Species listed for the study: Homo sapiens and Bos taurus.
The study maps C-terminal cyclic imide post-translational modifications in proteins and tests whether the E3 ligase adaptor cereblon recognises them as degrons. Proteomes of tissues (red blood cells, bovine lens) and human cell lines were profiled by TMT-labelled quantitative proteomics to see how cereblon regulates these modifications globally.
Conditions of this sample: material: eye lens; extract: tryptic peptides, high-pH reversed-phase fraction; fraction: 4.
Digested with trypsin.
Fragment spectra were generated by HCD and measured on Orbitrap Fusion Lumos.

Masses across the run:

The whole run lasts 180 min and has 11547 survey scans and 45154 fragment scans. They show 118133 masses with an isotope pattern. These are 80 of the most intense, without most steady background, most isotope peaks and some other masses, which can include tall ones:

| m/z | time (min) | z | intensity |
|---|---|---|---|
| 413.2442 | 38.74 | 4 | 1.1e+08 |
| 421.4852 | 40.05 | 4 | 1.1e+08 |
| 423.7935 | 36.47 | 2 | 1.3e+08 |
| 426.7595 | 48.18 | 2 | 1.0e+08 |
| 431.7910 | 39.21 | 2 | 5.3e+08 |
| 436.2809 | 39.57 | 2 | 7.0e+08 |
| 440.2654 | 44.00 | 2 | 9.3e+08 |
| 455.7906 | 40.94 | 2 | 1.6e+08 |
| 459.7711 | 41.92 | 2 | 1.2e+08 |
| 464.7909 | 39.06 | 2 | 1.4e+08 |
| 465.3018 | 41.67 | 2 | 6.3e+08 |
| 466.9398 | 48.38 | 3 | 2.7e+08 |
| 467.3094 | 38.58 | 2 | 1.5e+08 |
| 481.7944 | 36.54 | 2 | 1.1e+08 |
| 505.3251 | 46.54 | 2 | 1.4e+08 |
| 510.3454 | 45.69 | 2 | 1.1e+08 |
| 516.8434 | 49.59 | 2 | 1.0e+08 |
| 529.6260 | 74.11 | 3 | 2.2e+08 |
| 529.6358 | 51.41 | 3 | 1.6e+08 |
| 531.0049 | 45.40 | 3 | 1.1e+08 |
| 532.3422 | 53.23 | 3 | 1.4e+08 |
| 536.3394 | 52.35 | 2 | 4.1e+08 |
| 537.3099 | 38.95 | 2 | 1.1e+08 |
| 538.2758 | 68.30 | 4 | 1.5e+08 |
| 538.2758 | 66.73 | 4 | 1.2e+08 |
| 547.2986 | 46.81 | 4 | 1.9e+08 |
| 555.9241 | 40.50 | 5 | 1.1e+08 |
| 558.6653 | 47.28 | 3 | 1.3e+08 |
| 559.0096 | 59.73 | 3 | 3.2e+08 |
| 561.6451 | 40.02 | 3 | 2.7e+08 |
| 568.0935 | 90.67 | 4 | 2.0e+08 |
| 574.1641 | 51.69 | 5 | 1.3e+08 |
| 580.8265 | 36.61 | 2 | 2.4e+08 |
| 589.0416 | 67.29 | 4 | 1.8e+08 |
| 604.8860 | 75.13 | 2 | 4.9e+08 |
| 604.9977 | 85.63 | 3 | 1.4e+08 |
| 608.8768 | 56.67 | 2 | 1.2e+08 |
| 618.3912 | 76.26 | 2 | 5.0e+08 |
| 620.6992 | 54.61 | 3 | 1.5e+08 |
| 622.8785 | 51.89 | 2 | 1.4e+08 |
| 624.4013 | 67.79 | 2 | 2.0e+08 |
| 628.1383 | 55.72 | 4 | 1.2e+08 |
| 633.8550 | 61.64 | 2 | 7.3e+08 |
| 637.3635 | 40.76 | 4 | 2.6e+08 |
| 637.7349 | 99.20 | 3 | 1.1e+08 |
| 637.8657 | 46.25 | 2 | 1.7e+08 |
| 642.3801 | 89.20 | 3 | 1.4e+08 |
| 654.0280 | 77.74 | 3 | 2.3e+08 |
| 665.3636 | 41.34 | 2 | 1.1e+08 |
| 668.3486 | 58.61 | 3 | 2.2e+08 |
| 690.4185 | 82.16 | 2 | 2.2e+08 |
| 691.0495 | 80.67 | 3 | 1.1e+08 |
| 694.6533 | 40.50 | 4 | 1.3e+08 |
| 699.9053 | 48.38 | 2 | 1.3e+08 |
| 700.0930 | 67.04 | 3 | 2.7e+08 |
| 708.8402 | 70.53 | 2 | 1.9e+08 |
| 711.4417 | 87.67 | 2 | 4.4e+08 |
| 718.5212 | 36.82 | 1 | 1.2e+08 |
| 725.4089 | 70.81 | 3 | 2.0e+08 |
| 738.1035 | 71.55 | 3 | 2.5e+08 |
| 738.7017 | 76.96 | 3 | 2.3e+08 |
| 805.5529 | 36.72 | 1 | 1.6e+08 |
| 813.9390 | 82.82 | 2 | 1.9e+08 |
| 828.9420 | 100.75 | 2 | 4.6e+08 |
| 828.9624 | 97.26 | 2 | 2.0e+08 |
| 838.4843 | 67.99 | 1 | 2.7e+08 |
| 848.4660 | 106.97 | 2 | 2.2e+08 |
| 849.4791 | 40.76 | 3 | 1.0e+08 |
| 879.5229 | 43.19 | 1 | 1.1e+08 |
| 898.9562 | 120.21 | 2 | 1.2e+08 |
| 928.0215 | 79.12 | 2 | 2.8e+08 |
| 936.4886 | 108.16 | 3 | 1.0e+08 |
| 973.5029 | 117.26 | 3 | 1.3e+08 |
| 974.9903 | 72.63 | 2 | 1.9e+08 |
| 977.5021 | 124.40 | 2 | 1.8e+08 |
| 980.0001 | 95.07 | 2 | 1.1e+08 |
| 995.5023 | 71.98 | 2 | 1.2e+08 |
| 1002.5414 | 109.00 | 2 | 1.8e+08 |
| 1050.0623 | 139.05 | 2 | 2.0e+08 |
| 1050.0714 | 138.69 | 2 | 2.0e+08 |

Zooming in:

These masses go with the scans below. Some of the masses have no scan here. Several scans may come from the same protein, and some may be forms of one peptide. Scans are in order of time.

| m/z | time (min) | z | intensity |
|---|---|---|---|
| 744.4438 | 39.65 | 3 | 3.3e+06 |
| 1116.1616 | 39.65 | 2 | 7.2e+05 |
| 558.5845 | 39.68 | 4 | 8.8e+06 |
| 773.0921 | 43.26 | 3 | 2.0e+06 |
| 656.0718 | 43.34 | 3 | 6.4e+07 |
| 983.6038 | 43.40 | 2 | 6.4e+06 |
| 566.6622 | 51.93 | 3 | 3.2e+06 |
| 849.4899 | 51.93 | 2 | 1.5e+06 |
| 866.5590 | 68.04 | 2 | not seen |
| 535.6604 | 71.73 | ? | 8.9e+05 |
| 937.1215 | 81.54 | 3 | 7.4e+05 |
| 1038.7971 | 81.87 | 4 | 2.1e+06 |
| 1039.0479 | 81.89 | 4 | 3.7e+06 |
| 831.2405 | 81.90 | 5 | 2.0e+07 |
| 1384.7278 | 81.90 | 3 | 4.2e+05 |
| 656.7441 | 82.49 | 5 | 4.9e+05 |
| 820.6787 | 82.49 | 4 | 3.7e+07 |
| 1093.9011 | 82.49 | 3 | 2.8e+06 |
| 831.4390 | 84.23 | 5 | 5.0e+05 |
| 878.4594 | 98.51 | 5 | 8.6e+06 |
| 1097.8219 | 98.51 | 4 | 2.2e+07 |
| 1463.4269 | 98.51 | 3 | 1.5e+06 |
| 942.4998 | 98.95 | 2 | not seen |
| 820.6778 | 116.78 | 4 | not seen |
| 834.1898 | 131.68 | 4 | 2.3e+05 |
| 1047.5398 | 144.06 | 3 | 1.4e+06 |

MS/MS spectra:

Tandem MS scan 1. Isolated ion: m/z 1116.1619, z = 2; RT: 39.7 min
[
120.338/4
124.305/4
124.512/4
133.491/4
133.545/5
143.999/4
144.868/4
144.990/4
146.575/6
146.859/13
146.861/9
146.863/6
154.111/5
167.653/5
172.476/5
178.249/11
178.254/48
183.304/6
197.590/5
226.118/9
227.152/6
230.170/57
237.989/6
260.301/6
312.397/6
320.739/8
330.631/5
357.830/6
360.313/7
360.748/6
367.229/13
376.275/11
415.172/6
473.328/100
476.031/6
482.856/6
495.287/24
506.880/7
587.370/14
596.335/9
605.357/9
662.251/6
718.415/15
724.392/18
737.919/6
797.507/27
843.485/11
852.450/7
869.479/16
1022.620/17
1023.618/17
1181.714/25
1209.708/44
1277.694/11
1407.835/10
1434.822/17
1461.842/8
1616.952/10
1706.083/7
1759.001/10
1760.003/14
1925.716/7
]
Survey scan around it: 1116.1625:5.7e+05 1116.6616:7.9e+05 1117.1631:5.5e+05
Top candidate: (+229.16)-HQTQAGK(+229.16)PQPLNPK(+229.16) [99%]
Protein: Beta-crystallin B2 (CRYBB2, P02522)
What each peak is: 226.118 is PQ internal, 230.170 is whole tag, 367.229 is b1, 376.275 is y1, 473.328 is y2, 495.287 is b2, 587.370 is y3, 596.335 is b3, 605.357 is b7++, 724.392 is b4, 797.507 is y5, 852.450 is b6, 1022.620 is y7, 1023.618 is y7 iso1, 1181.714 is a7, 1209.708 is b7, 1434.822 is b9, 1759.001 is b12, 1760.003 is b12 iso1

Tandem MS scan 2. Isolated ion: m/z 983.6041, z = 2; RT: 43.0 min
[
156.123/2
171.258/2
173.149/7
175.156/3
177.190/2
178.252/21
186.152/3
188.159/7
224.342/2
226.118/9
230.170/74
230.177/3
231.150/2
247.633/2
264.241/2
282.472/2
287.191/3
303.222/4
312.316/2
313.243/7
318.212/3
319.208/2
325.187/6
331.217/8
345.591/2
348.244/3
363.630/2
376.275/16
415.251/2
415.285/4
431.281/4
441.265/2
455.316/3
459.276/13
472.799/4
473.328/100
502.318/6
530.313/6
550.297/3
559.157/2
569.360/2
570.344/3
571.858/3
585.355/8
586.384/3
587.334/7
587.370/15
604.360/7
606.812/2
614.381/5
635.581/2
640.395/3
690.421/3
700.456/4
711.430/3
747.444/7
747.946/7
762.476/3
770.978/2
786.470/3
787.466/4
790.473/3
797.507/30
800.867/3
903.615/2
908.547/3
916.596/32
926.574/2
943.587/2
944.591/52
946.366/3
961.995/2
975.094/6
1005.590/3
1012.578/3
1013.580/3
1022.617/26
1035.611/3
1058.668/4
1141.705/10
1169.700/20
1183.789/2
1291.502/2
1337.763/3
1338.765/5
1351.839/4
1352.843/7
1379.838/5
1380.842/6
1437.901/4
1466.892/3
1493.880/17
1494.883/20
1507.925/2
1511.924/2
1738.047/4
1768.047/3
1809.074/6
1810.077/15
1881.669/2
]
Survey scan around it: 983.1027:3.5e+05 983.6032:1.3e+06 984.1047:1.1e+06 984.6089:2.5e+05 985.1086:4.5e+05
Compared with scan 1, this peptide measures about 265.12 Da lighter. Shared peaks include that scan's y1, y2, y3, y5 and y7. Moved by the same mass: that scan's b3 to 331.217 (b1 here), b4 to 459.276 (b2 here), b6 to 587.334 (b4 here), b7 to 944.591 (b5 here), b9 to 1169.700 (b7 here).
Top candidate: (+229.16)-TQAGK(+229.16)PQPLNPK(+229.16) [99%]
Protein: Beta-crystallin B2 (CRYBB2, P02522)
What each peak is: 226.118 is PQ internal, 230.170 is whole tag, 303.222 is a1, 325.187 is PLN internal, 331.217 is b1, 376.275 is y1, 415.285 is GK(+229.16) internal, 431.281 is a2, 441.265 is b2-H2O, 455.316 is y2-H2O, 459.276 is b2, 473.328 is y2, 502.318 is a3, 530.313 is b3, 550.297 is PQPLN internal, 569.360 is y3-H2O, 570.344 is y3-NH3, 585.355 is b7++, 587.334 is b4, 587.370 is y3, 614.381 is QAGK(+229.16) internal, 640.395 is GK(+229.16)PQ internal, 690.421 is b9++, 700.456 is y4, 747.444 is b10++, 747.946 is b10++ iso1, 797.507 is y5, 908.547 is y6-NH3, 916.596 is a5, 926.574 is b5-H2O, 944.591 is b5, 975.094 is p-NH3++, 1005.590 is y7-NH3, 1022.617 is y7, 1141.705 is a7, 1169.700 is b7, 1351.839 is a9, 1352.843 is a9 iso1, 1379.838 is b9, 1380.842 is b9 iso1, 1493.880 is b10, 1494.883 is b10 iso1, 1507.925 is y10

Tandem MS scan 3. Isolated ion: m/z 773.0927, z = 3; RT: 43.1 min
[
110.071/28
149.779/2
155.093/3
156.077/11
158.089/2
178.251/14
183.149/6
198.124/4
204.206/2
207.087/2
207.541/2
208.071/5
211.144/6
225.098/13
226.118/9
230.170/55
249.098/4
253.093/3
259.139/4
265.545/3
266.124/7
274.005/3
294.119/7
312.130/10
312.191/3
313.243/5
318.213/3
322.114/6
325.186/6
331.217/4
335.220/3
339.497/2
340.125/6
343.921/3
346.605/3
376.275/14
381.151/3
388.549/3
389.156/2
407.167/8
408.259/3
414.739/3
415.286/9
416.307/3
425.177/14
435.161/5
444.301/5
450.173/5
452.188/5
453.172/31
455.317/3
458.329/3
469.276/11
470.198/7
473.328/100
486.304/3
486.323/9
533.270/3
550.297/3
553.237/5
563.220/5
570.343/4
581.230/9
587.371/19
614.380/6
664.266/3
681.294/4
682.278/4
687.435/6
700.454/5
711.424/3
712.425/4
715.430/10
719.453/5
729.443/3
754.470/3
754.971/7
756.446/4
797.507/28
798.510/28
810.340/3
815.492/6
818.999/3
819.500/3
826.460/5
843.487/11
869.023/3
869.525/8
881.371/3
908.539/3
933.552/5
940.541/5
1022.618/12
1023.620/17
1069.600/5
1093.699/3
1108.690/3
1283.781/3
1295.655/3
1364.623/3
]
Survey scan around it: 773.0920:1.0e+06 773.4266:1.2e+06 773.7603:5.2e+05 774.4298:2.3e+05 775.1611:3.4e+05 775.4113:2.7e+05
Relative to scan 1, the neutral mass is about 85.95 Da heavier. Recurring here: scan 1's y1, y2, y3, y5 and y7. Moved by the same mass: that scan's b1 to 453.172 (b4 here), b2 to 581.230 (b5 here), b3 to 682.278 (b6 here), b4 to 810.340 (b7 here), b7 to 1295.655 (b10 here).
Top candidate: (+42.01)-ASDHQTQAGK(+229.16)PQPLNPK(+229.16) [99%]
Protein: Beta-crystallin B2 (CRYBB2, P02522)
What each peak is: 110.071 is Imm-H, 230.170 is whole tag, 322.114 is SDH-H2O internal, 325.186 is PLN internal, 340.125 is SDH internal, 376.275 is y1, 381.151 is DHQ internal, 425.177 is a4, 435.161 is b4-H2O, 453.172 is b4, 455.317 is y2-H2O, 473.328 is y2, 486.323 is AGK(+229.16) internal, 550.297 is PQPLN internal, 553.237 is a5, 563.220 is b5-H2O, 570.343 is y3-NH3, 581.230 is b5, 587.371 is y3, 614.380 is QAGK(+229.16) internal, 664.266 is b6-H2O, 682.278 is b6, 700.454 is y4, 754.470 is y10++, 797.507 is y5, 798.510 is y5 iso1, 810.340 is b7, 869.023 is y12++, 881.371 is b8, 908.539 is y6-NH3, 1022.618 is y7, 1295.655 is b10

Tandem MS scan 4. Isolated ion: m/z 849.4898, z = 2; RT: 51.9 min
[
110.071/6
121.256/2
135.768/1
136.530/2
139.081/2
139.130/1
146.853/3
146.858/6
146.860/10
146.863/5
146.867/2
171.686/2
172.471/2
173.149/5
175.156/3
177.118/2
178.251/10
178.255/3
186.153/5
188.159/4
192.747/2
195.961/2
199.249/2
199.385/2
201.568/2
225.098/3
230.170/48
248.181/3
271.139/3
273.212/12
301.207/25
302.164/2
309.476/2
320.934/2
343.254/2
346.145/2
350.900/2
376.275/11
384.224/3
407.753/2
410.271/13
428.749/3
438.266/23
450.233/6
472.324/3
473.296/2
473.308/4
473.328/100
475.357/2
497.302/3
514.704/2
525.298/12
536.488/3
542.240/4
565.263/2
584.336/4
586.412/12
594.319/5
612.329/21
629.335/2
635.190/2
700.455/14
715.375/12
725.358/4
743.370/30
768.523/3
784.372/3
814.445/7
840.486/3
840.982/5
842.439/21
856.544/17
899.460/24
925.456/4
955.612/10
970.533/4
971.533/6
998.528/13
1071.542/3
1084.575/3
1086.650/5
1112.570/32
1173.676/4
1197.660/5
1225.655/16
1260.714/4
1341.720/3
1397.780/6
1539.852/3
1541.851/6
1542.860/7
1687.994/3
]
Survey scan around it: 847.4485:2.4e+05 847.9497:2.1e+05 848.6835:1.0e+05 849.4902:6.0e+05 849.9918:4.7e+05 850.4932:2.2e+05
Top candidate: (+229.16)-AHSSMVGVNLPK(+229.16) [99%]
Protein: Phosphoglycerate kinase 1 (PGK1, Q3T0P6)
What each peak is: 110.071 is Imm-H, 225.098 is HS internal, 230.170 is whole tag, 271.139 is GVN internal, 273.212 is a1, 301.207 is b1, 376.275 is y1, 384.224 is GVNL internal, 410.271 is a2, 438.266 is b2, 450.233 is b7++, 473.328 is y2, 497.302 is a3, 525.298 is b3, 584.336 is a4, 586.412 is y3, 594.319 is b4-H2O, 612.329 is b4, 700.455 is y4, 715.375 is a5, 725.358 is b5-H2O, 743.370 is b5, 814.445 is a6, 840.486 is p-H2O++, 840.982 is p-NH3++, 842.439 is b6, 856.544 is y6, 899.460 is b7, 955.612 is y7, 970.533 is a8, 998.528 is b8, 1084.575 is a9, 1086.650 is y8, 1112.570 is b9, 1173.676 is y9, 1197.660 is a10, 1225.655 is b10, 1260.714 is y10, 1397.780 is y11

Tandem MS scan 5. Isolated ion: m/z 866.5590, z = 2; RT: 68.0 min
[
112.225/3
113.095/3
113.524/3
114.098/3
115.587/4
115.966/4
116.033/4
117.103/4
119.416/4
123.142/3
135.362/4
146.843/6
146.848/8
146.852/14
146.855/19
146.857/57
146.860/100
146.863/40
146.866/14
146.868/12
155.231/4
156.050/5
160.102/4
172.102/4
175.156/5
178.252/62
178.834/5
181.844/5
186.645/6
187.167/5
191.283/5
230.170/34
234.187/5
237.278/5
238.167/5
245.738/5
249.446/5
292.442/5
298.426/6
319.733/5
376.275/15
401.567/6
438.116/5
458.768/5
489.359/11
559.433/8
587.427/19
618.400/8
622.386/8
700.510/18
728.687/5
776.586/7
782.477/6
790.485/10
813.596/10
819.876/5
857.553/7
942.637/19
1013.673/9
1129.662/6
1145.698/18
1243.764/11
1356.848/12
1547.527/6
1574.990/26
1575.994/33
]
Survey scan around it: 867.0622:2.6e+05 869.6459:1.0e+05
Top candidate: (+229.16)-K(+229.16)LLEATELK(+229.16) [99%]
Protein: Spectrin alpha chain, non-erythrocytic 1 (SPTAN1, Q13813, Homo sapiens)
What each peak is: 230.170 is whole tag, 376.275 is y1, 489.359 is y2, 559.433 is a1, 587.427 is b1, 618.400 is y3, 622.386 is b7++, 700.510 is b2, 790.485 is y5, 813.596 is b3, 857.553 is p-H2O++, 942.637 is b4, 1013.673 is b5, 1145.698 is y8, 1243.764 is b7, 1356.848 is b8

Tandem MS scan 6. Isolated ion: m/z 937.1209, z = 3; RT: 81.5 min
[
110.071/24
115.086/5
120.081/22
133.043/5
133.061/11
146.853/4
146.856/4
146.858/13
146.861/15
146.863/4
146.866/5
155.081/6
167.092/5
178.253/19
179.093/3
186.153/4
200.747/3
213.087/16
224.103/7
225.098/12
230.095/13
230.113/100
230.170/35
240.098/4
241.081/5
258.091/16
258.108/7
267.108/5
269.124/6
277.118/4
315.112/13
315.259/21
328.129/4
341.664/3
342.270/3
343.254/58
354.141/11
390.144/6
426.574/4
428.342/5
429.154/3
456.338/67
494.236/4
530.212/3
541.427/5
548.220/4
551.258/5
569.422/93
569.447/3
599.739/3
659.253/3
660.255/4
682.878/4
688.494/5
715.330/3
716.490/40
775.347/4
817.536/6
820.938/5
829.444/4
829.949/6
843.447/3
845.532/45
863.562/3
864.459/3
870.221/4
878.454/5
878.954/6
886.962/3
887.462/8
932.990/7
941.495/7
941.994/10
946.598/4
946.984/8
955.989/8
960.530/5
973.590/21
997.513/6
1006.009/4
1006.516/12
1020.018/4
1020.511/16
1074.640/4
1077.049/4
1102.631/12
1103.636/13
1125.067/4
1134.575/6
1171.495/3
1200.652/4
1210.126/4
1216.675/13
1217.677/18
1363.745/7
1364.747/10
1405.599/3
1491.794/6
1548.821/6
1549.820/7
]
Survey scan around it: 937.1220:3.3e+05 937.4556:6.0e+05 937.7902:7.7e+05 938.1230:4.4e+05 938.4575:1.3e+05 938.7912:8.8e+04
Top candidate: (+229.16)-IIIFEQENFQGHSHELNGPC(+57.02)PN [99%]
Protein: Beta-crystallin B2 (CRYBB2, P02522)
What each peak is: 110.071 is Imm-H, 120.081 is Imm-F, 133.043 is Imm-C(cam), 133.061 is y1, 155.081 is GP internal, 213.087 is y2-NH3, 225.098 is HS internal, 230.095 is PC(+57.02)-CO internal, 230.113 is y2, 230.170 is whole tag, 240.098 is EQ-H2O internal, 258.091 is PC(+57.02) internal, 258.108 is EQ internal, 267.108 is HE internal, 269.124 is NGP internal, 277.118 is FE internal, 315.112 is GPC(+57.02) internal, 315.259 is a1, 343.254 is b1, 354.141 is SHE internal, 390.144 is y3, 428.342 is a2, 429.154 is NGPC(+57.02) internal, 456.338 is b2, 494.236 is HELN internal, 541.427 is a3, 569.422 is b3, 688.494 is a4, 716.490 is b4, 817.536 is a5, 843.447 is b12++, 845.532 is b5, 878.454 is b13-NH3++, 878.954 is b13-NH3++ iso1, 886.962 is b13++, 946.984 is b14-NH3++, 973.590 is b6, 1020.018 is b15++, 1074.640 is a7, 1102.631 is b7, 1103.636 is b7 iso1, 1125.067 is b17-NH3++, 1216.675 is b8, 1217.677 is b8 iso1, 1363.745 is b9, 1364.747 is b9 iso1, 1491.794 is b10, 1548.821 is b11, 1549.820 is b11 iso1

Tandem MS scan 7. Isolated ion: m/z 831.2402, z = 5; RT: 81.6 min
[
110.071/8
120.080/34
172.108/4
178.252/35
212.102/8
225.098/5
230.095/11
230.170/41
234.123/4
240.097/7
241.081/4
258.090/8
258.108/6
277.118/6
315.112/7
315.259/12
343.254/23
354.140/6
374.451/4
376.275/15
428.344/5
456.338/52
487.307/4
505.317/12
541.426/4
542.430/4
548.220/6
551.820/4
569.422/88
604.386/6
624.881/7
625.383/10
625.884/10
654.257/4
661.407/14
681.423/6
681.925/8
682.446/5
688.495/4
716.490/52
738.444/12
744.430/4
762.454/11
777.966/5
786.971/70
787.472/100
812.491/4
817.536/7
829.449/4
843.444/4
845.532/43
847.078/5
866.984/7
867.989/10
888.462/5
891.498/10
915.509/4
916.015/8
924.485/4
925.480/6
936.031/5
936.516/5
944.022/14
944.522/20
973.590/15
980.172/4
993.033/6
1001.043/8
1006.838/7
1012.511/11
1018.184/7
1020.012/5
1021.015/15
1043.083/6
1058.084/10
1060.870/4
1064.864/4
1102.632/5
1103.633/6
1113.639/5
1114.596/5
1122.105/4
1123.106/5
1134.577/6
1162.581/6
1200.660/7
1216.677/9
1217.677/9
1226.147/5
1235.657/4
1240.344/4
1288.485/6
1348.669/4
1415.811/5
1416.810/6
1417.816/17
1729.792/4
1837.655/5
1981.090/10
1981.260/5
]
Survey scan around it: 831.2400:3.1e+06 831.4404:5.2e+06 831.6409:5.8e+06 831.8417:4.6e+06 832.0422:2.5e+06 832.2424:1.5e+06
Compared with scan 6, the neutral mass is about 1342.82 Da heavier. The peaks in common include that scan's b3, b4, b5, b6, b7, b8, b12++ and b15++.
Top candidate: (+229.16)-IIIFEQENFQGHSHELNGPC(+57.02)PNLK(+229.16)ETGVEK(+229.16) [99%]
Protein: Beta-crystallin B2 (CRYBB2, P02522)
What each peak is: 110.071 is Imm-H, 120.080 is Imm-F, 212.102 is PN internal, 225.098 is HS internal, 230.095 is PC(+57.02)-CO internal, 230.170 is whole tag, 240.097 is EQ-H2O internal, 258.090 is PC(+57.02) internal, 258.108 is EQ internal, 277.118 is FE internal, 315.112 is GPC(+57.02) internal, 315.259 is a1, 343.254 is b1, 354.140 is SHE internal, 376.275 is y1, 428.344 is a2, 456.338 is b2, 487.307 is y2-H2O, 505.317 is y2, 541.426 is a3, 569.422 is b3, 604.386 is y3, 624.881 is y7++, 625.383 is y7++ iso1, 625.884 is y7++ iso2, 661.407 is y4, 681.423 is y8++, 681.925 is y8++ iso1, 682.446 is PNLK(+229.16) internal, 688.495 is a4, 716.490 is b4, 738.444 is y9++, 762.454 is y5, 777.966 is y10-H2O++, 786.971 is y10++, 787.472 is y10++ iso1, 817.536 is a5, 843.444 is b12++, 845.532 is b5, 866.984 is y11++, 891.498 is y6, 915.509 is y12++, 916.015 is y12++ iso1, 944.022 is y13++, 944.522 is y13++ iso1, 973.590 is b6, 1001.043 is y14++, 1020.012 is b15++, 1102.632 is b7, 1103.633 is b7 iso1, 1122.105 is y16++, 1216.677 is b8, 1217.677 is b8 iso1

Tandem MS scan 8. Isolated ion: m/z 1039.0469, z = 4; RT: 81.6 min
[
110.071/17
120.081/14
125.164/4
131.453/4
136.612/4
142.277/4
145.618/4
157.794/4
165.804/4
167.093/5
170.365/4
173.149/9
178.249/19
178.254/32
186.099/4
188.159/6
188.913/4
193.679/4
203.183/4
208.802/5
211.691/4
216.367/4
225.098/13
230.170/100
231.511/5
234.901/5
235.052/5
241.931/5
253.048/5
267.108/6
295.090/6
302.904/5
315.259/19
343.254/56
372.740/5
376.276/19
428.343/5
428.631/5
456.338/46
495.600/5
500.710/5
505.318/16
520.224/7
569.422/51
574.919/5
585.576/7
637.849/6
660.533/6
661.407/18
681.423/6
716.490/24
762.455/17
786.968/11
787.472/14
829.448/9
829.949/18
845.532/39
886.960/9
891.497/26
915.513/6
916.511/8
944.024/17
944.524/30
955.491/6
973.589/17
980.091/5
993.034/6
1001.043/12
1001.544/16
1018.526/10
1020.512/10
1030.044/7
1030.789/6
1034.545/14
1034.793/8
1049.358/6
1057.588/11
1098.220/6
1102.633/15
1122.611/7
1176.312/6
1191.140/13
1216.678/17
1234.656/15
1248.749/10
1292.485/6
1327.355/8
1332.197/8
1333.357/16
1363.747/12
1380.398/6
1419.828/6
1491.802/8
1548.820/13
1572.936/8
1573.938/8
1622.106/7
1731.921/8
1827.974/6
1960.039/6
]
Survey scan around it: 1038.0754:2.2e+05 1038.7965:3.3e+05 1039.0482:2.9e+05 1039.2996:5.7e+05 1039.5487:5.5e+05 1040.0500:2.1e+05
Against scan 7, the neutral mass is about 0.99 Da heavier. Shared peaks include scan 7's y2, y4, y5, y6, y8++, y10++, y12++ and y13++. Shifted by that mass, divided by the ion's charge: that scan's y14++ to 1001.544.
Top candidate: (+229.16)-IIIFEQENFQGHSHELN(+0.98)GPC(+57.02)PNLK(+229.16)ETGVEK(+229.16) [80%]; else (+229.16)-IIIFEQENFQGHSHELNGPC(+57.02)PNLK(+229.16)ETGVEK(+229.16) at M+1 [10%]
Protein: Beta-crystallin B2 (CRYBB2, P02522)
What each peak is under the best match: 110.071 is Imm-H, 120.081 is Imm-F, 225.098 is HS internal, 230.170 is whole tag, 267.108 is HE internal, 315.259 is a1, 343.254 is b1, 376.276 is y1, 428.343 is a2, 456.338 is b2, 505.318 is y2, 569.422 is b3, 661.407 is y4, 681.423 is y8++, 716.490 is b4, 762.455 is y5, 786.968 is y10++, 787.472 is y10++ iso1, 845.532 is b5, 886.960 is b13++, 891.497 is y6, 915.513 is y12++, 944.024 is y13++, 944.524 is y13++ iso1, 955.491 is b14++, 973.589 is b6, 1001.544 is y14++, 1034.545 is p-H2O++++, 1034.793 is p-NH3++++, 1102.633 is b7, 1191.140 is y17++, 1216.678 is b8, 1234.656 is y18++, 1248.749 is y7, 1363.747 is b9, 1491.802 is b10, 1548.820 is b11, 1572.936 is y10, 1573.938 is y10 iso1

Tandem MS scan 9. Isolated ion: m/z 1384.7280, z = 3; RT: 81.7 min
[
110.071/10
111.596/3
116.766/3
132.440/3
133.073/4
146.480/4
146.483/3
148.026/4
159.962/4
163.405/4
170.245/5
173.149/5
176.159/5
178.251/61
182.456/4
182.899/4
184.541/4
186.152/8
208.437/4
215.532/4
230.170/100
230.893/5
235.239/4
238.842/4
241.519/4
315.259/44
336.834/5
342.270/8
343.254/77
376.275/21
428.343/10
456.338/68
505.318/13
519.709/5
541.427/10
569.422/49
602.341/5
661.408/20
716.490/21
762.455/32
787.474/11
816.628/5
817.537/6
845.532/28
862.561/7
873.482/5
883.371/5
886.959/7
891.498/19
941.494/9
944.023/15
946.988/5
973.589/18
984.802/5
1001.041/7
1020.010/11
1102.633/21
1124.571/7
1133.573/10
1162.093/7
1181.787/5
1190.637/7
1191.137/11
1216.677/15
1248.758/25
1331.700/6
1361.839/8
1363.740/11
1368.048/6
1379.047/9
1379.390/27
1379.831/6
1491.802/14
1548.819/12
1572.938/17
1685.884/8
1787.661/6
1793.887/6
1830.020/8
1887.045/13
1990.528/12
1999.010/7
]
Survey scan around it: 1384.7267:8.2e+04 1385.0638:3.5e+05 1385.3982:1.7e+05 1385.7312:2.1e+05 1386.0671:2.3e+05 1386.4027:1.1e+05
Same neutral mass as scan 7, at another charge and at about the same time. The peaks in common include scan 7's b15++, y1, y2, y4, y5, y6, y13++ and y14++.
Top candidate: (+229.16)-IIIFEQENFQGHSHELNGPC(+57.02)PNLK(+229.16)ETGVEK(+229.16) [99%]
Protein: Beta-crystallin B2 (CRYBB2, P02522)
What each peak is: 110.071 is Imm-H, 230.170 is whole tag, 315.259 is a1, 343.254 is b1, 376.275 is y1, 428.343 is a2, 456.338 is b2, 505.318 is y2, 541.427 is a3, 569.422 is b3, 661.408 is y4, 716.490 is b4, 762.455 is y5, 817.537 is a5, 845.532 is b5, 873.482 is y6-H2O, 886.959 is b13++, 891.498 is y6, 944.023 is y13++, 973.589 is b6, 1001.041 is y14++, 1020.010 is b15++, 1102.633 is b7, 1124.571 is b17-H2O++, 1133.573 is b17++, 1162.093 is b18++, 1190.637 is y17++, 1191.137 is y17++ iso1, 1216.677 is b8, 1248.758 is y7, 1361.839 is y8, 1363.740 is b9, 1379.047 is p-NH3+++, 1379.390 is p-NH3+++ iso1, 1491.802 is b10, 1548.819 is b11, 1572.938 is y10, 1685.884 is b12, 1830.020 is y12, 1887.045 is y13

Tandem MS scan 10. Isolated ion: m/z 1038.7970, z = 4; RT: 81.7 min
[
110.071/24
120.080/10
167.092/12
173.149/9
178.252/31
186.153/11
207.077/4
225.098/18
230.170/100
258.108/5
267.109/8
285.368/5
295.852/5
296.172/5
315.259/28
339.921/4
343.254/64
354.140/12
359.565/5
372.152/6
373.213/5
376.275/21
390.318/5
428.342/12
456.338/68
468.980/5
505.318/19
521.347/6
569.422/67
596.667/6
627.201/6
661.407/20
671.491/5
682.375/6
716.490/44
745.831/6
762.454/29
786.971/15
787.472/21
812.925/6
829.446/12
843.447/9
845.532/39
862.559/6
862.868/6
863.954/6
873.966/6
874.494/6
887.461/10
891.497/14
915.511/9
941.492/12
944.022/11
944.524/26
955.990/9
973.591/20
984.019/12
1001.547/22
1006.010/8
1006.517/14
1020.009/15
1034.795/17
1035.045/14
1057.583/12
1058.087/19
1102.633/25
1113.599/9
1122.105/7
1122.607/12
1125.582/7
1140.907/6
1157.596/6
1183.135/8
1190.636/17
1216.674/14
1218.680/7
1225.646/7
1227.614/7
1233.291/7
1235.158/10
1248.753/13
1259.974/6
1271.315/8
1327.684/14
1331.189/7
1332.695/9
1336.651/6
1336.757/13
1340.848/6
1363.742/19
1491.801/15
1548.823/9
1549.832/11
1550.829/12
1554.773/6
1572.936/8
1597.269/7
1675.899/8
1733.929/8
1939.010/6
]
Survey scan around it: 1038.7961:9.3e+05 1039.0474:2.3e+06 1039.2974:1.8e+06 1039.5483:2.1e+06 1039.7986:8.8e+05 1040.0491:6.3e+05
Same neutral mass as scan 9, at another charge and at about the same time. Shared peaks include scan 9's y2, y4, y5, y6, y7, y10, y13++ and y17++.
Top candidate: (+229.16)-IIIFEQENFQGHSHELNGPC(+57.02)PNLK(+229.16)ETGVEK(+229.16) [99%]
Protein: Beta-crystallin B2 (CRYBB2, P02522)
What each peak is: 110.071 is Imm-H, 120.080 is Imm-F, 225.098 is HS internal, 230.170 is whole tag, 258.108 is EQ internal, 267.109 is HE internal, 315.259 is a1, 343.254 is b1, 354.140 is SHE internal, 372.152 is QEN internal, 373.213 is y5-NH3++, 376.275 is y1, 428.342 is a2, 456.338 is b2, 505.318 is y2, 569.422 is b3, 661.407 is y4, 716.490 is b4, 762.454 is y5, 786.971 is y10++, 787.472 is y10++ iso1, 843.447 is b12++, 845.532 is b5, 891.497 is y6, 915.511 is y12++, 944.022 is y13++, 973.591 is b6, 1020.009 is b15++, 1057.583 is y15++, 1058.087 is y15++ iso1, 1102.633 is b7, 1113.599 is y16-NH3++, 1122.105 is y16++, 1122.607 is y16++ iso1, 1190.636 is y17++, 1216.674 is b8, 1225.646 is y18-NH3++, 1248.753 is y7, 1331.189 is y20++, 1363.742 is b9, 1491.801 is b10, 1548.823 is b11, 1549.832 is b11 iso1, 1550.829 is b11 iso2, 1572.936 is y10

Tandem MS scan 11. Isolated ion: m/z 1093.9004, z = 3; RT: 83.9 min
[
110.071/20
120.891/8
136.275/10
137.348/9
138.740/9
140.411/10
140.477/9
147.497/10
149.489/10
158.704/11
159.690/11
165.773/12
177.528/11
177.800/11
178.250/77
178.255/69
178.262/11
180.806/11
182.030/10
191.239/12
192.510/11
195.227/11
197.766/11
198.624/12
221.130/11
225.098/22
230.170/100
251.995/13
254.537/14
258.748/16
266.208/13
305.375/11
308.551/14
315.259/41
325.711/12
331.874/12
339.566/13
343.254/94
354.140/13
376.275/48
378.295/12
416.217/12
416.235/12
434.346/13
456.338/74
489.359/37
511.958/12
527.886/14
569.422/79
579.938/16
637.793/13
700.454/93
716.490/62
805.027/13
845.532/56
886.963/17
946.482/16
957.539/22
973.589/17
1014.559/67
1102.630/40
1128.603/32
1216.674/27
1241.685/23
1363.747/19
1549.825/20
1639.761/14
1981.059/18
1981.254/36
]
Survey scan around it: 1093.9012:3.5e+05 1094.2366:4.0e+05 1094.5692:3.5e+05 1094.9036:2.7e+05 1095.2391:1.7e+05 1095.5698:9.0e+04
Relative to scan 6, this peptide measures about 470.34 Da heavier. The peaks in common include scan 6's b3, b4, b5, b6, b7, b8, b9 and b13++. Shifted by that mass: that scan's y2 to 700.454 (y4 here).
Top candidate: (+229.16)-IIIFEQENFQGHSHELNGPC(+57.02)PNLK(+229.16) [99%]
Protein: Beta-crystallin B2 (CRYBB2, P02522)
What each peak is: 110.071 is Imm-H, 225.098 is HS internal, 230.170 is whole tag, 315.259 is a1, 343.254 is b1, 354.140 is SHE internal, 376.275 is y1, 456.338 is b2, 489.359 is y2, 569.422 is b3, 700.454 is y4, 716.490 is b4, 845.532 is b5, 886.963 is b13++, 946.482 is b14-H2O++, 957.539 is y6, 973.589 is b6, 1014.559 is y7, 1102.630 is b7, 1128.603 is y8, 1216.674 is b8, 1241.685 is y9, 1363.747 is b9

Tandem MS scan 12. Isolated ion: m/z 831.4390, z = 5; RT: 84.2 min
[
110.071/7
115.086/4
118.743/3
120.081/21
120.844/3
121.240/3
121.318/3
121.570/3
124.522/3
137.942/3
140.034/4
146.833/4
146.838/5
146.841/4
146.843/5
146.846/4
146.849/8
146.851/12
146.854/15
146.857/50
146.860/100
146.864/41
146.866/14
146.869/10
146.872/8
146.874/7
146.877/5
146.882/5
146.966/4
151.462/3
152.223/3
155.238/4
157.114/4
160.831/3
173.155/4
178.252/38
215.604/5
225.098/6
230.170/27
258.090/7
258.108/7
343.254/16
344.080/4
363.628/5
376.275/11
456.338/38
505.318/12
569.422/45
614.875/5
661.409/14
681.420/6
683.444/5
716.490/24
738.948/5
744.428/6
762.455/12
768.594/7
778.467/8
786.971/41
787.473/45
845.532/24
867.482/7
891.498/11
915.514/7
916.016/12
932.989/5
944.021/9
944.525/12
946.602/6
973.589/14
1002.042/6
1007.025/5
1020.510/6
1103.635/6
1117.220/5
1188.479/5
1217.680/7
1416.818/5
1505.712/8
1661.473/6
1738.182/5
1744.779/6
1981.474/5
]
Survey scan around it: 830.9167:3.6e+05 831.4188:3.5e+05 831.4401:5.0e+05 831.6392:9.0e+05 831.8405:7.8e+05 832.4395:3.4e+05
Against scan 7, the neutral mass is about 0.99 Da heavier. Recurring here: scan 7's y2, y4, y5, y6, y8++, y10++, y12++ and y13++. Moved by the same mass, divided by the ion's charge: that scan's b15++ to 1020.510.
Top candidate: (+229.16)-IIIFEQEN(+0.98)FQGHSHELNGPC(+57.02)PNLK(+229.16)ETGVEK(+229.16) [70%]; else (+229.16)-IIIFEQENFQ(+0.98)GHSHELNGPC(+57.02)PNLK(+229.16)ETGVEK(+229.16) [5%]; else anything else [25%]
These differ only in where the modification sits.
Protein: Beta-crystallin B2 (CRYBB2, P02522), if the peptide is right
What each peak is under the best match: 110.071 is Imm-H, 120.081 is Imm-F, 230.170 is whole tag, 343.254 is b1, 376.275 is y1, 456.338 is b2, 505.318 is y2, 569.422 is b3, 661.409 is y4, 681.420 is y8++, 716.490 is b4, 762.455 is y5, 786.971 is y10++, 787.473 is y10++ iso1, 845.532 is b5, 891.498 is y6, 915.514 is y12++, 916.016 is y12++ iso1, 944.021 is y13++, 944.525 is y13++ iso1, 973.589 is b6, 1020.510 is b15++

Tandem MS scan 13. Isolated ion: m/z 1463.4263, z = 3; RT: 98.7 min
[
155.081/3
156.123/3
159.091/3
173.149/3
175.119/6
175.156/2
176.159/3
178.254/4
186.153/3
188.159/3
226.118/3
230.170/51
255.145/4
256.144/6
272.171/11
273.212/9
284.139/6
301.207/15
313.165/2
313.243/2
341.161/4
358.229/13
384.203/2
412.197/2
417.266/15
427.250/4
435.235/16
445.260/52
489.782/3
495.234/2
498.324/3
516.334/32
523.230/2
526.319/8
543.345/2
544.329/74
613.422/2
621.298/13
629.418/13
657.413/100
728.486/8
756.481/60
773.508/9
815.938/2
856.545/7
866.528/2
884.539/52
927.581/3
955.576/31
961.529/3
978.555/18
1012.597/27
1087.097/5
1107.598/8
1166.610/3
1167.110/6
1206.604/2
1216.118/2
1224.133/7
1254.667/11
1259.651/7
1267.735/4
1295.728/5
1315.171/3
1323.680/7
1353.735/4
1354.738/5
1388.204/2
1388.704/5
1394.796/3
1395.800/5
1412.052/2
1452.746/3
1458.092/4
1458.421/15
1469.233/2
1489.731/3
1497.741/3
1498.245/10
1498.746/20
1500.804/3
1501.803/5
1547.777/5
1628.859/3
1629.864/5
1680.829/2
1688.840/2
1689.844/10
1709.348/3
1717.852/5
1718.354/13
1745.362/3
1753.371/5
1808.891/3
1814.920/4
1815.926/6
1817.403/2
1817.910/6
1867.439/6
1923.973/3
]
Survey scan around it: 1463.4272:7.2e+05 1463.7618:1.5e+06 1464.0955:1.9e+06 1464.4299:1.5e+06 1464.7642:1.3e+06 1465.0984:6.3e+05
Top candidate: (+229.16)-AGSVLVQAGPWVGYEQANC(+57.02)K(+229.16)GEQFVFEK(+229.16)GEYPR [99%]
Protein: Beta-crystallin B2 (CRYBB2, P02522)
What each peak is: 155.081 is GP internal, 159.091 is Imm-W, 175.119 is y1, 226.118 is AGP internal, 230.170 is whole tag, 255.145 is y2-NH3, 256.144 is PW-CO internal, 272.171 is y2, 273.212 is a1, 284.139 is PW internal, 301.207 is b1, 341.161 is GPW internal, 358.229 is b2, 412.197 is AGPW internal, 417.266 is a3, 427.250 is b3-H2O, 435.235 is y3, 445.260 is b3, 489.782 is y6++, 516.334 is a4, 526.319 is b4-H2O, 544.329 is b4, 621.298 is y5, 629.418 is a5, 657.413 is b5, 728.486 is a6, 756.481 is b6, 856.545 is a7, 866.528 is b7-H2O, 884.539 is b7, 927.581 is a8, 955.576 is b8, 961.529 is y6-NH3, 978.555 is y6, 1012.597 is b9, 1107.598 is y7, 1166.610 is y15++, 1167.110 is y15++ iso1, 1254.667 is y8, 1267.735 is a11, 1295.728 is b11, 1353.735 is y9, 1354.738 is y9 iso1, 1394.796 is b12, 1395.800 is b12 iso1, 1469.233 is y20++, 1497.741 is y21++, 1498.245 is y21++ iso1, 1498.746 is y21++ iso2, 1500.804 is y10, 1501.803 is y10 iso1, 1628.859 is y11, 1688.840 is y24++, 1814.920 is y13, 1815.926 is y13 iso1

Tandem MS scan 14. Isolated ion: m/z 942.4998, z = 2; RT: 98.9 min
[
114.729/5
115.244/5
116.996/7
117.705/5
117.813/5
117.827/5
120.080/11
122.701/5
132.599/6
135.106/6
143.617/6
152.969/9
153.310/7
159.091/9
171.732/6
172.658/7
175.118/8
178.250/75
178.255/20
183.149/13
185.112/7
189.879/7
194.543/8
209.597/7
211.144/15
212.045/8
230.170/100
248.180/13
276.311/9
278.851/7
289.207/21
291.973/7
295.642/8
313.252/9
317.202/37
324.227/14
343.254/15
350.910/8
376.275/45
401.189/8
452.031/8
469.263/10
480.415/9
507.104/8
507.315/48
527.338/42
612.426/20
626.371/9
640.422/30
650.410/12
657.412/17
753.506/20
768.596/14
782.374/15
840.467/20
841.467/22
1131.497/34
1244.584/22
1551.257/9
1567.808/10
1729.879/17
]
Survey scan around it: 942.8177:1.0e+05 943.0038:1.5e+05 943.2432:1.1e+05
Top candidate: (+229.16)-SPLIIFSDC(+57.02)DMK(+229.16) [99%]
Protein: 4-trimethylaminobutyraldehyde dehydrogenase (ALDH9A1, Q2KJH9)
What each peak is: 120.080 is Imm-F, 230.170 is whole tag, 289.207 is a1, 317.202 is b1, 324.227 is PLI internal, 376.275 is y1, 507.315 is y2, 527.338 is b3, 612.426 is a4, 640.422 is b4, 753.506 is b5, 782.374 is y4, 1131.497 is y7, 1244.584 is y8, 1567.808 is y11

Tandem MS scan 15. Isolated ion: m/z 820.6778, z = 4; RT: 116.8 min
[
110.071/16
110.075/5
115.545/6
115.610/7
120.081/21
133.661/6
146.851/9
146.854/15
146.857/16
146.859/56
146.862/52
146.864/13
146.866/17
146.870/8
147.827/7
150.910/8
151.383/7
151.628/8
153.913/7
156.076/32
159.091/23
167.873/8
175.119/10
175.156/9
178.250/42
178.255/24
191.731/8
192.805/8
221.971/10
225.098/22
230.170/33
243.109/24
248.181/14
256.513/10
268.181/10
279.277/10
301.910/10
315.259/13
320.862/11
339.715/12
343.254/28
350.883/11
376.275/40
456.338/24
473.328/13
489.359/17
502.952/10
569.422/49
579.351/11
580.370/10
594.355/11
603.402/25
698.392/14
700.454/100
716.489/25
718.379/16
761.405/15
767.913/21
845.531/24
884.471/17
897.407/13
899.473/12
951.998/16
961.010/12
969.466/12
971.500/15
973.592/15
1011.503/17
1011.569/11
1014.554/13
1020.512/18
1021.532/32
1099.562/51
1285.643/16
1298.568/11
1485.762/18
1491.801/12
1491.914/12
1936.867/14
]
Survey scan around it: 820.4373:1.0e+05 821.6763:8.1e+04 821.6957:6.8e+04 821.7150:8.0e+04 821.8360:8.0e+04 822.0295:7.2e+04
The same neutral mass as scan 11, at another charge, but 33 min later. Shared peaks include that scan's b3, b4, b5, b6, y1, y2, y4 and y7.
Top candidate: (+229.16)-IIIFEQENFQGHSHELNGPC(+57.02)PNLK(+229.16) [99%]
Protein: Beta-crystallin B2 (CRYBB2, P02522)
What each peak is: 110.071 is Imm-H, 120.081 is Imm-F, 230.170 is whole tag, 315.259 is a1, 343.254 is b1, 376.275 is y1, 456.338 is b2, 489.359 is y2, 569.422 is b3, 603.402 is y3, 700.454 is y4, 716.489 is b4, 845.531 is b5, 973.592 is b6, 1011.503 is b15-NH3++, 1014.554 is y7, 1491.801 is b10

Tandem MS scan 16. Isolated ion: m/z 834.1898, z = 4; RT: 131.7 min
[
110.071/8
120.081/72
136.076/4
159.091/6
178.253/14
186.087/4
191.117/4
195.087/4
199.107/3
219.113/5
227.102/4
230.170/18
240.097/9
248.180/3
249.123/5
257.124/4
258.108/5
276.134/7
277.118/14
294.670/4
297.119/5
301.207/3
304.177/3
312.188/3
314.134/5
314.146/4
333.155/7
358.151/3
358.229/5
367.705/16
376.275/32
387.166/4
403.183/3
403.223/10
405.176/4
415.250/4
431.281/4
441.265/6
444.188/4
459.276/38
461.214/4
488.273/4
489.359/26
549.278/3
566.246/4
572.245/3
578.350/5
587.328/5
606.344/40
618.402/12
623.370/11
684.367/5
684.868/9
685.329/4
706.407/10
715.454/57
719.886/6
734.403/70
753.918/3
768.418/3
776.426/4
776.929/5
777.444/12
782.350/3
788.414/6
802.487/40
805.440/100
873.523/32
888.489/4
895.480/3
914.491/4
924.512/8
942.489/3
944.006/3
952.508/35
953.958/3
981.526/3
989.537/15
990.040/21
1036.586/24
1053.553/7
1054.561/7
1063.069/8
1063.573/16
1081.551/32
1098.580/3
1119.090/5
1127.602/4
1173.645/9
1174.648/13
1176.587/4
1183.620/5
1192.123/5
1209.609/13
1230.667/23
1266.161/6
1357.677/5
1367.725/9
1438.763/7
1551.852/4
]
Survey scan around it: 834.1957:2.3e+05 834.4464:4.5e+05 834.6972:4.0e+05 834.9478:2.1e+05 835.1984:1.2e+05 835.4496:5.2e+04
Top candidate: (+229.16)-AGTFQAFEQFGQQLLAHGHYASPEIK(+229.16) [99%]
Protein: Spectrin alpha chain, non-erythrocytic 1 (SPTAN1, Q13813, Homo sapiens)
What each peak is: 110.071 is Imm-H, 120.081 is Imm-F, 136.076 is Imm-Y, 186.087 is GQ internal, 191.117 is AF-CO internal, 195.087 is HG internal, 199.107 is PE-CO internal, 219.113 is AF internal, 227.102 is PE internal, 230.170 is whole tag, 240.097 is EQ-H2O internal, 249.123 is TF internal, 257.124 is QQ internal, 258.108 is EQ internal, 276.134 is FQ internal, 277.118 is FE internal, 301.207 is b1, 314.134 is SPE internal, 314.146 is GQQ internal, 333.155 is QFG internal, 358.151 is GHY internal, 358.229 is b2, 376.275 is y1, 387.166 is FEQ-H2O internal, 403.183 is AHGH internal, 405.176 is FEQ internal, 431.281 is a3, 441.265 is b3-H2O, 459.276 is b3, 461.214 is QFGQ internal, 489.359 is y2, 578.350 is a4, 587.328 is y8++, 606.344 is b4, 618.402 is y3, 684.367 is y10++, 706.407 is a5, 715.454 is y4, 719.886 is y11++, 734.403 is b5, 776.426 is y12++, 776.929 is y12++ iso1, 777.444 is a6, 788.414 is b6-NH3, 802.487 is y5, 805.440 is b6, 873.523 is y6, 888.489 is y14-NH3++, 924.512 is a7, 952.508 is b7, 989.537 is y16++, 990.040 is y16++ iso1, 1036.586 is y7, 1053.553 is a8, 1054.561 is y17-NH3++, 1063.069 is y17++, 1063.573 is y17++ iso1, 1081.551 is b8, 1173.645 is y8, 1174.648 is y8 iso1, 1209.609 is b9, 1230.667 is y9, 1367.725 is y10, 1438.763 is y11, 1551.852 is y12

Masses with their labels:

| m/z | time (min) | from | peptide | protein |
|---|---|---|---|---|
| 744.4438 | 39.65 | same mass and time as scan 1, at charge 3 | (+229.16)-HQTQAGK(+229.16)PQPLNPK(+229.16) | CRYBB2 |
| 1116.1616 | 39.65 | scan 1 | (+229.16)-HQTQAGK(+229.16)PQPLNPK(+229.16) | CRYBB2 |
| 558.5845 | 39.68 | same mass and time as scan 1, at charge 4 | (+229.16)-HQTQAGK(+229.16)PQPLNPK(+229.16) | CRYBB2 |
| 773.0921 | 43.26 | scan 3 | (+42.01)-ASDHQTQAGK(+229.16)PQPLNPK(+229.16) | CRYBB2 |
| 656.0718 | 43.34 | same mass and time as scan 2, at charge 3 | (+229.16)-TQAGK(+229.16)PQPLNPK(+229.16) | CRYBB2 |
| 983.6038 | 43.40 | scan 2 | (+229.16)-TQAGK(+229.16)PQPLNPK(+229.16) | CRYBB2 |
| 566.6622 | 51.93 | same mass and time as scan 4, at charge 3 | (+229.16)-AHSSMVGVNLPK(+229.16) | PGK1 |
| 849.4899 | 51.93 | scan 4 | (+229.16)-AHSSMVGVNLPK(+229.16) | PGK1 |
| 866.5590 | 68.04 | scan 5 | (+229.16)-K(+229.16)LLEATELK(+229.16) | SPTAN1 |
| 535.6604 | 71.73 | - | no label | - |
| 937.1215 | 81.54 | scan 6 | (+229.16)-IIIFEQENFQGHSHELNGPC(+57.02)PN | CRYBB2 |
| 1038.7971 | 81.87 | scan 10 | (+229.16)-IIIFEQENFQGHSHELNGPC(+57.02)PNLK(+229.16)ETGVEK(+229.16) | CRYBB2 |
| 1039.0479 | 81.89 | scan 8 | (+229.16)-IIIFEQENFQGHSHELN(+0.98)GPC(+57.02)PNLK(+229.16)ETGVEK(+229.16) (modification uncertain) | CRYBB2 |
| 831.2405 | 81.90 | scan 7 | (+229.16)-IIIFEQENFQGHSHELNGPC(+57.02)PNLK(+229.16)ETGVEK(+229.16) | CRYBB2 |
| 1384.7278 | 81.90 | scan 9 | (+229.16)-IIIFEQENFQGHSHELNGPC(+57.02)PNLK(+229.16)ETGVEK(+229.16) | CRYBB2 |
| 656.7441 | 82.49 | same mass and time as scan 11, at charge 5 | (+229.16)-IIIFEQENFQGHSHELNGPC(+57.02)PNLK(+229.16) | CRYBB2 |
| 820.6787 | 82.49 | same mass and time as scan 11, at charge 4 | (+229.16)-IIIFEQENFQGHSHELNGPC(+57.02)PNLK(+229.16) | CRYBB2 |
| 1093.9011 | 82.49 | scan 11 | (+229.16)-IIIFEQENFQGHSHELNGPC(+57.02)PNLK(+229.16) | CRYBB2 |
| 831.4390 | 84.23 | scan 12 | (+229.16)-IIIFEQEN(+0.98)FQGHSHELNGPC(+57.02)PNLK(+229.16)ETGVEK(+229.16) (uncertain) | CRYBB2, if the peptide is right |
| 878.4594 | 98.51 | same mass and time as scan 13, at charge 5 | (+229.16)-AGSVLVQAGPWVGYEQANC(+57.02)K(+229.16)GEQFVFEK(+229.16)GEYPR | CRYBB2 |
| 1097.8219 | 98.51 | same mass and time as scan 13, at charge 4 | (+229.16)-AGSVLVQAGPWVGYEQANC(+57.02)K(+229.16)GEQFVFEK(+229.16)GEYPR | CRYBB2 |
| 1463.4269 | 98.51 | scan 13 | (+229.16)-AGSVLVQAGPWVGYEQANC(+57.02)K(+229.16)GEQFVFEK(+229.16)GEYPR | CRYBB2 |
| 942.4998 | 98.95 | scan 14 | (+229.16)-SPLIIFSDC(+57.02)DMK(+229.16) | ALDH9A1 |
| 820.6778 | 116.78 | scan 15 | (+229.16)-IIIFEQENFQGHSHELNGPC(+57.02)PNLK(+229.16) | CRYBB2 |
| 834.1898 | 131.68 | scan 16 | (+229.16)-AGTFQAFEQFGQQLLAHGHYASPEIK(+229.16) | SPTAN1 |
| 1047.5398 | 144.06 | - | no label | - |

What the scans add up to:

- Scans 1, 2, 3, 6, 7, 8, 9, 10, 11, 13 and 15: 7 peptides of Beta-crystallin B2 (CRYBB2, P02522). These scans cover residues 2-81 of its 205 residues. Scan 12 may belong here too.
- Scans 5 and 16: 2 peptides of Spectrin alpha chain, non-erythrocytic 1 (SPTAN1, Q13813, Homo sapiens). These scans cover residues 662-670 and 1392-1417 of its 2472 residues.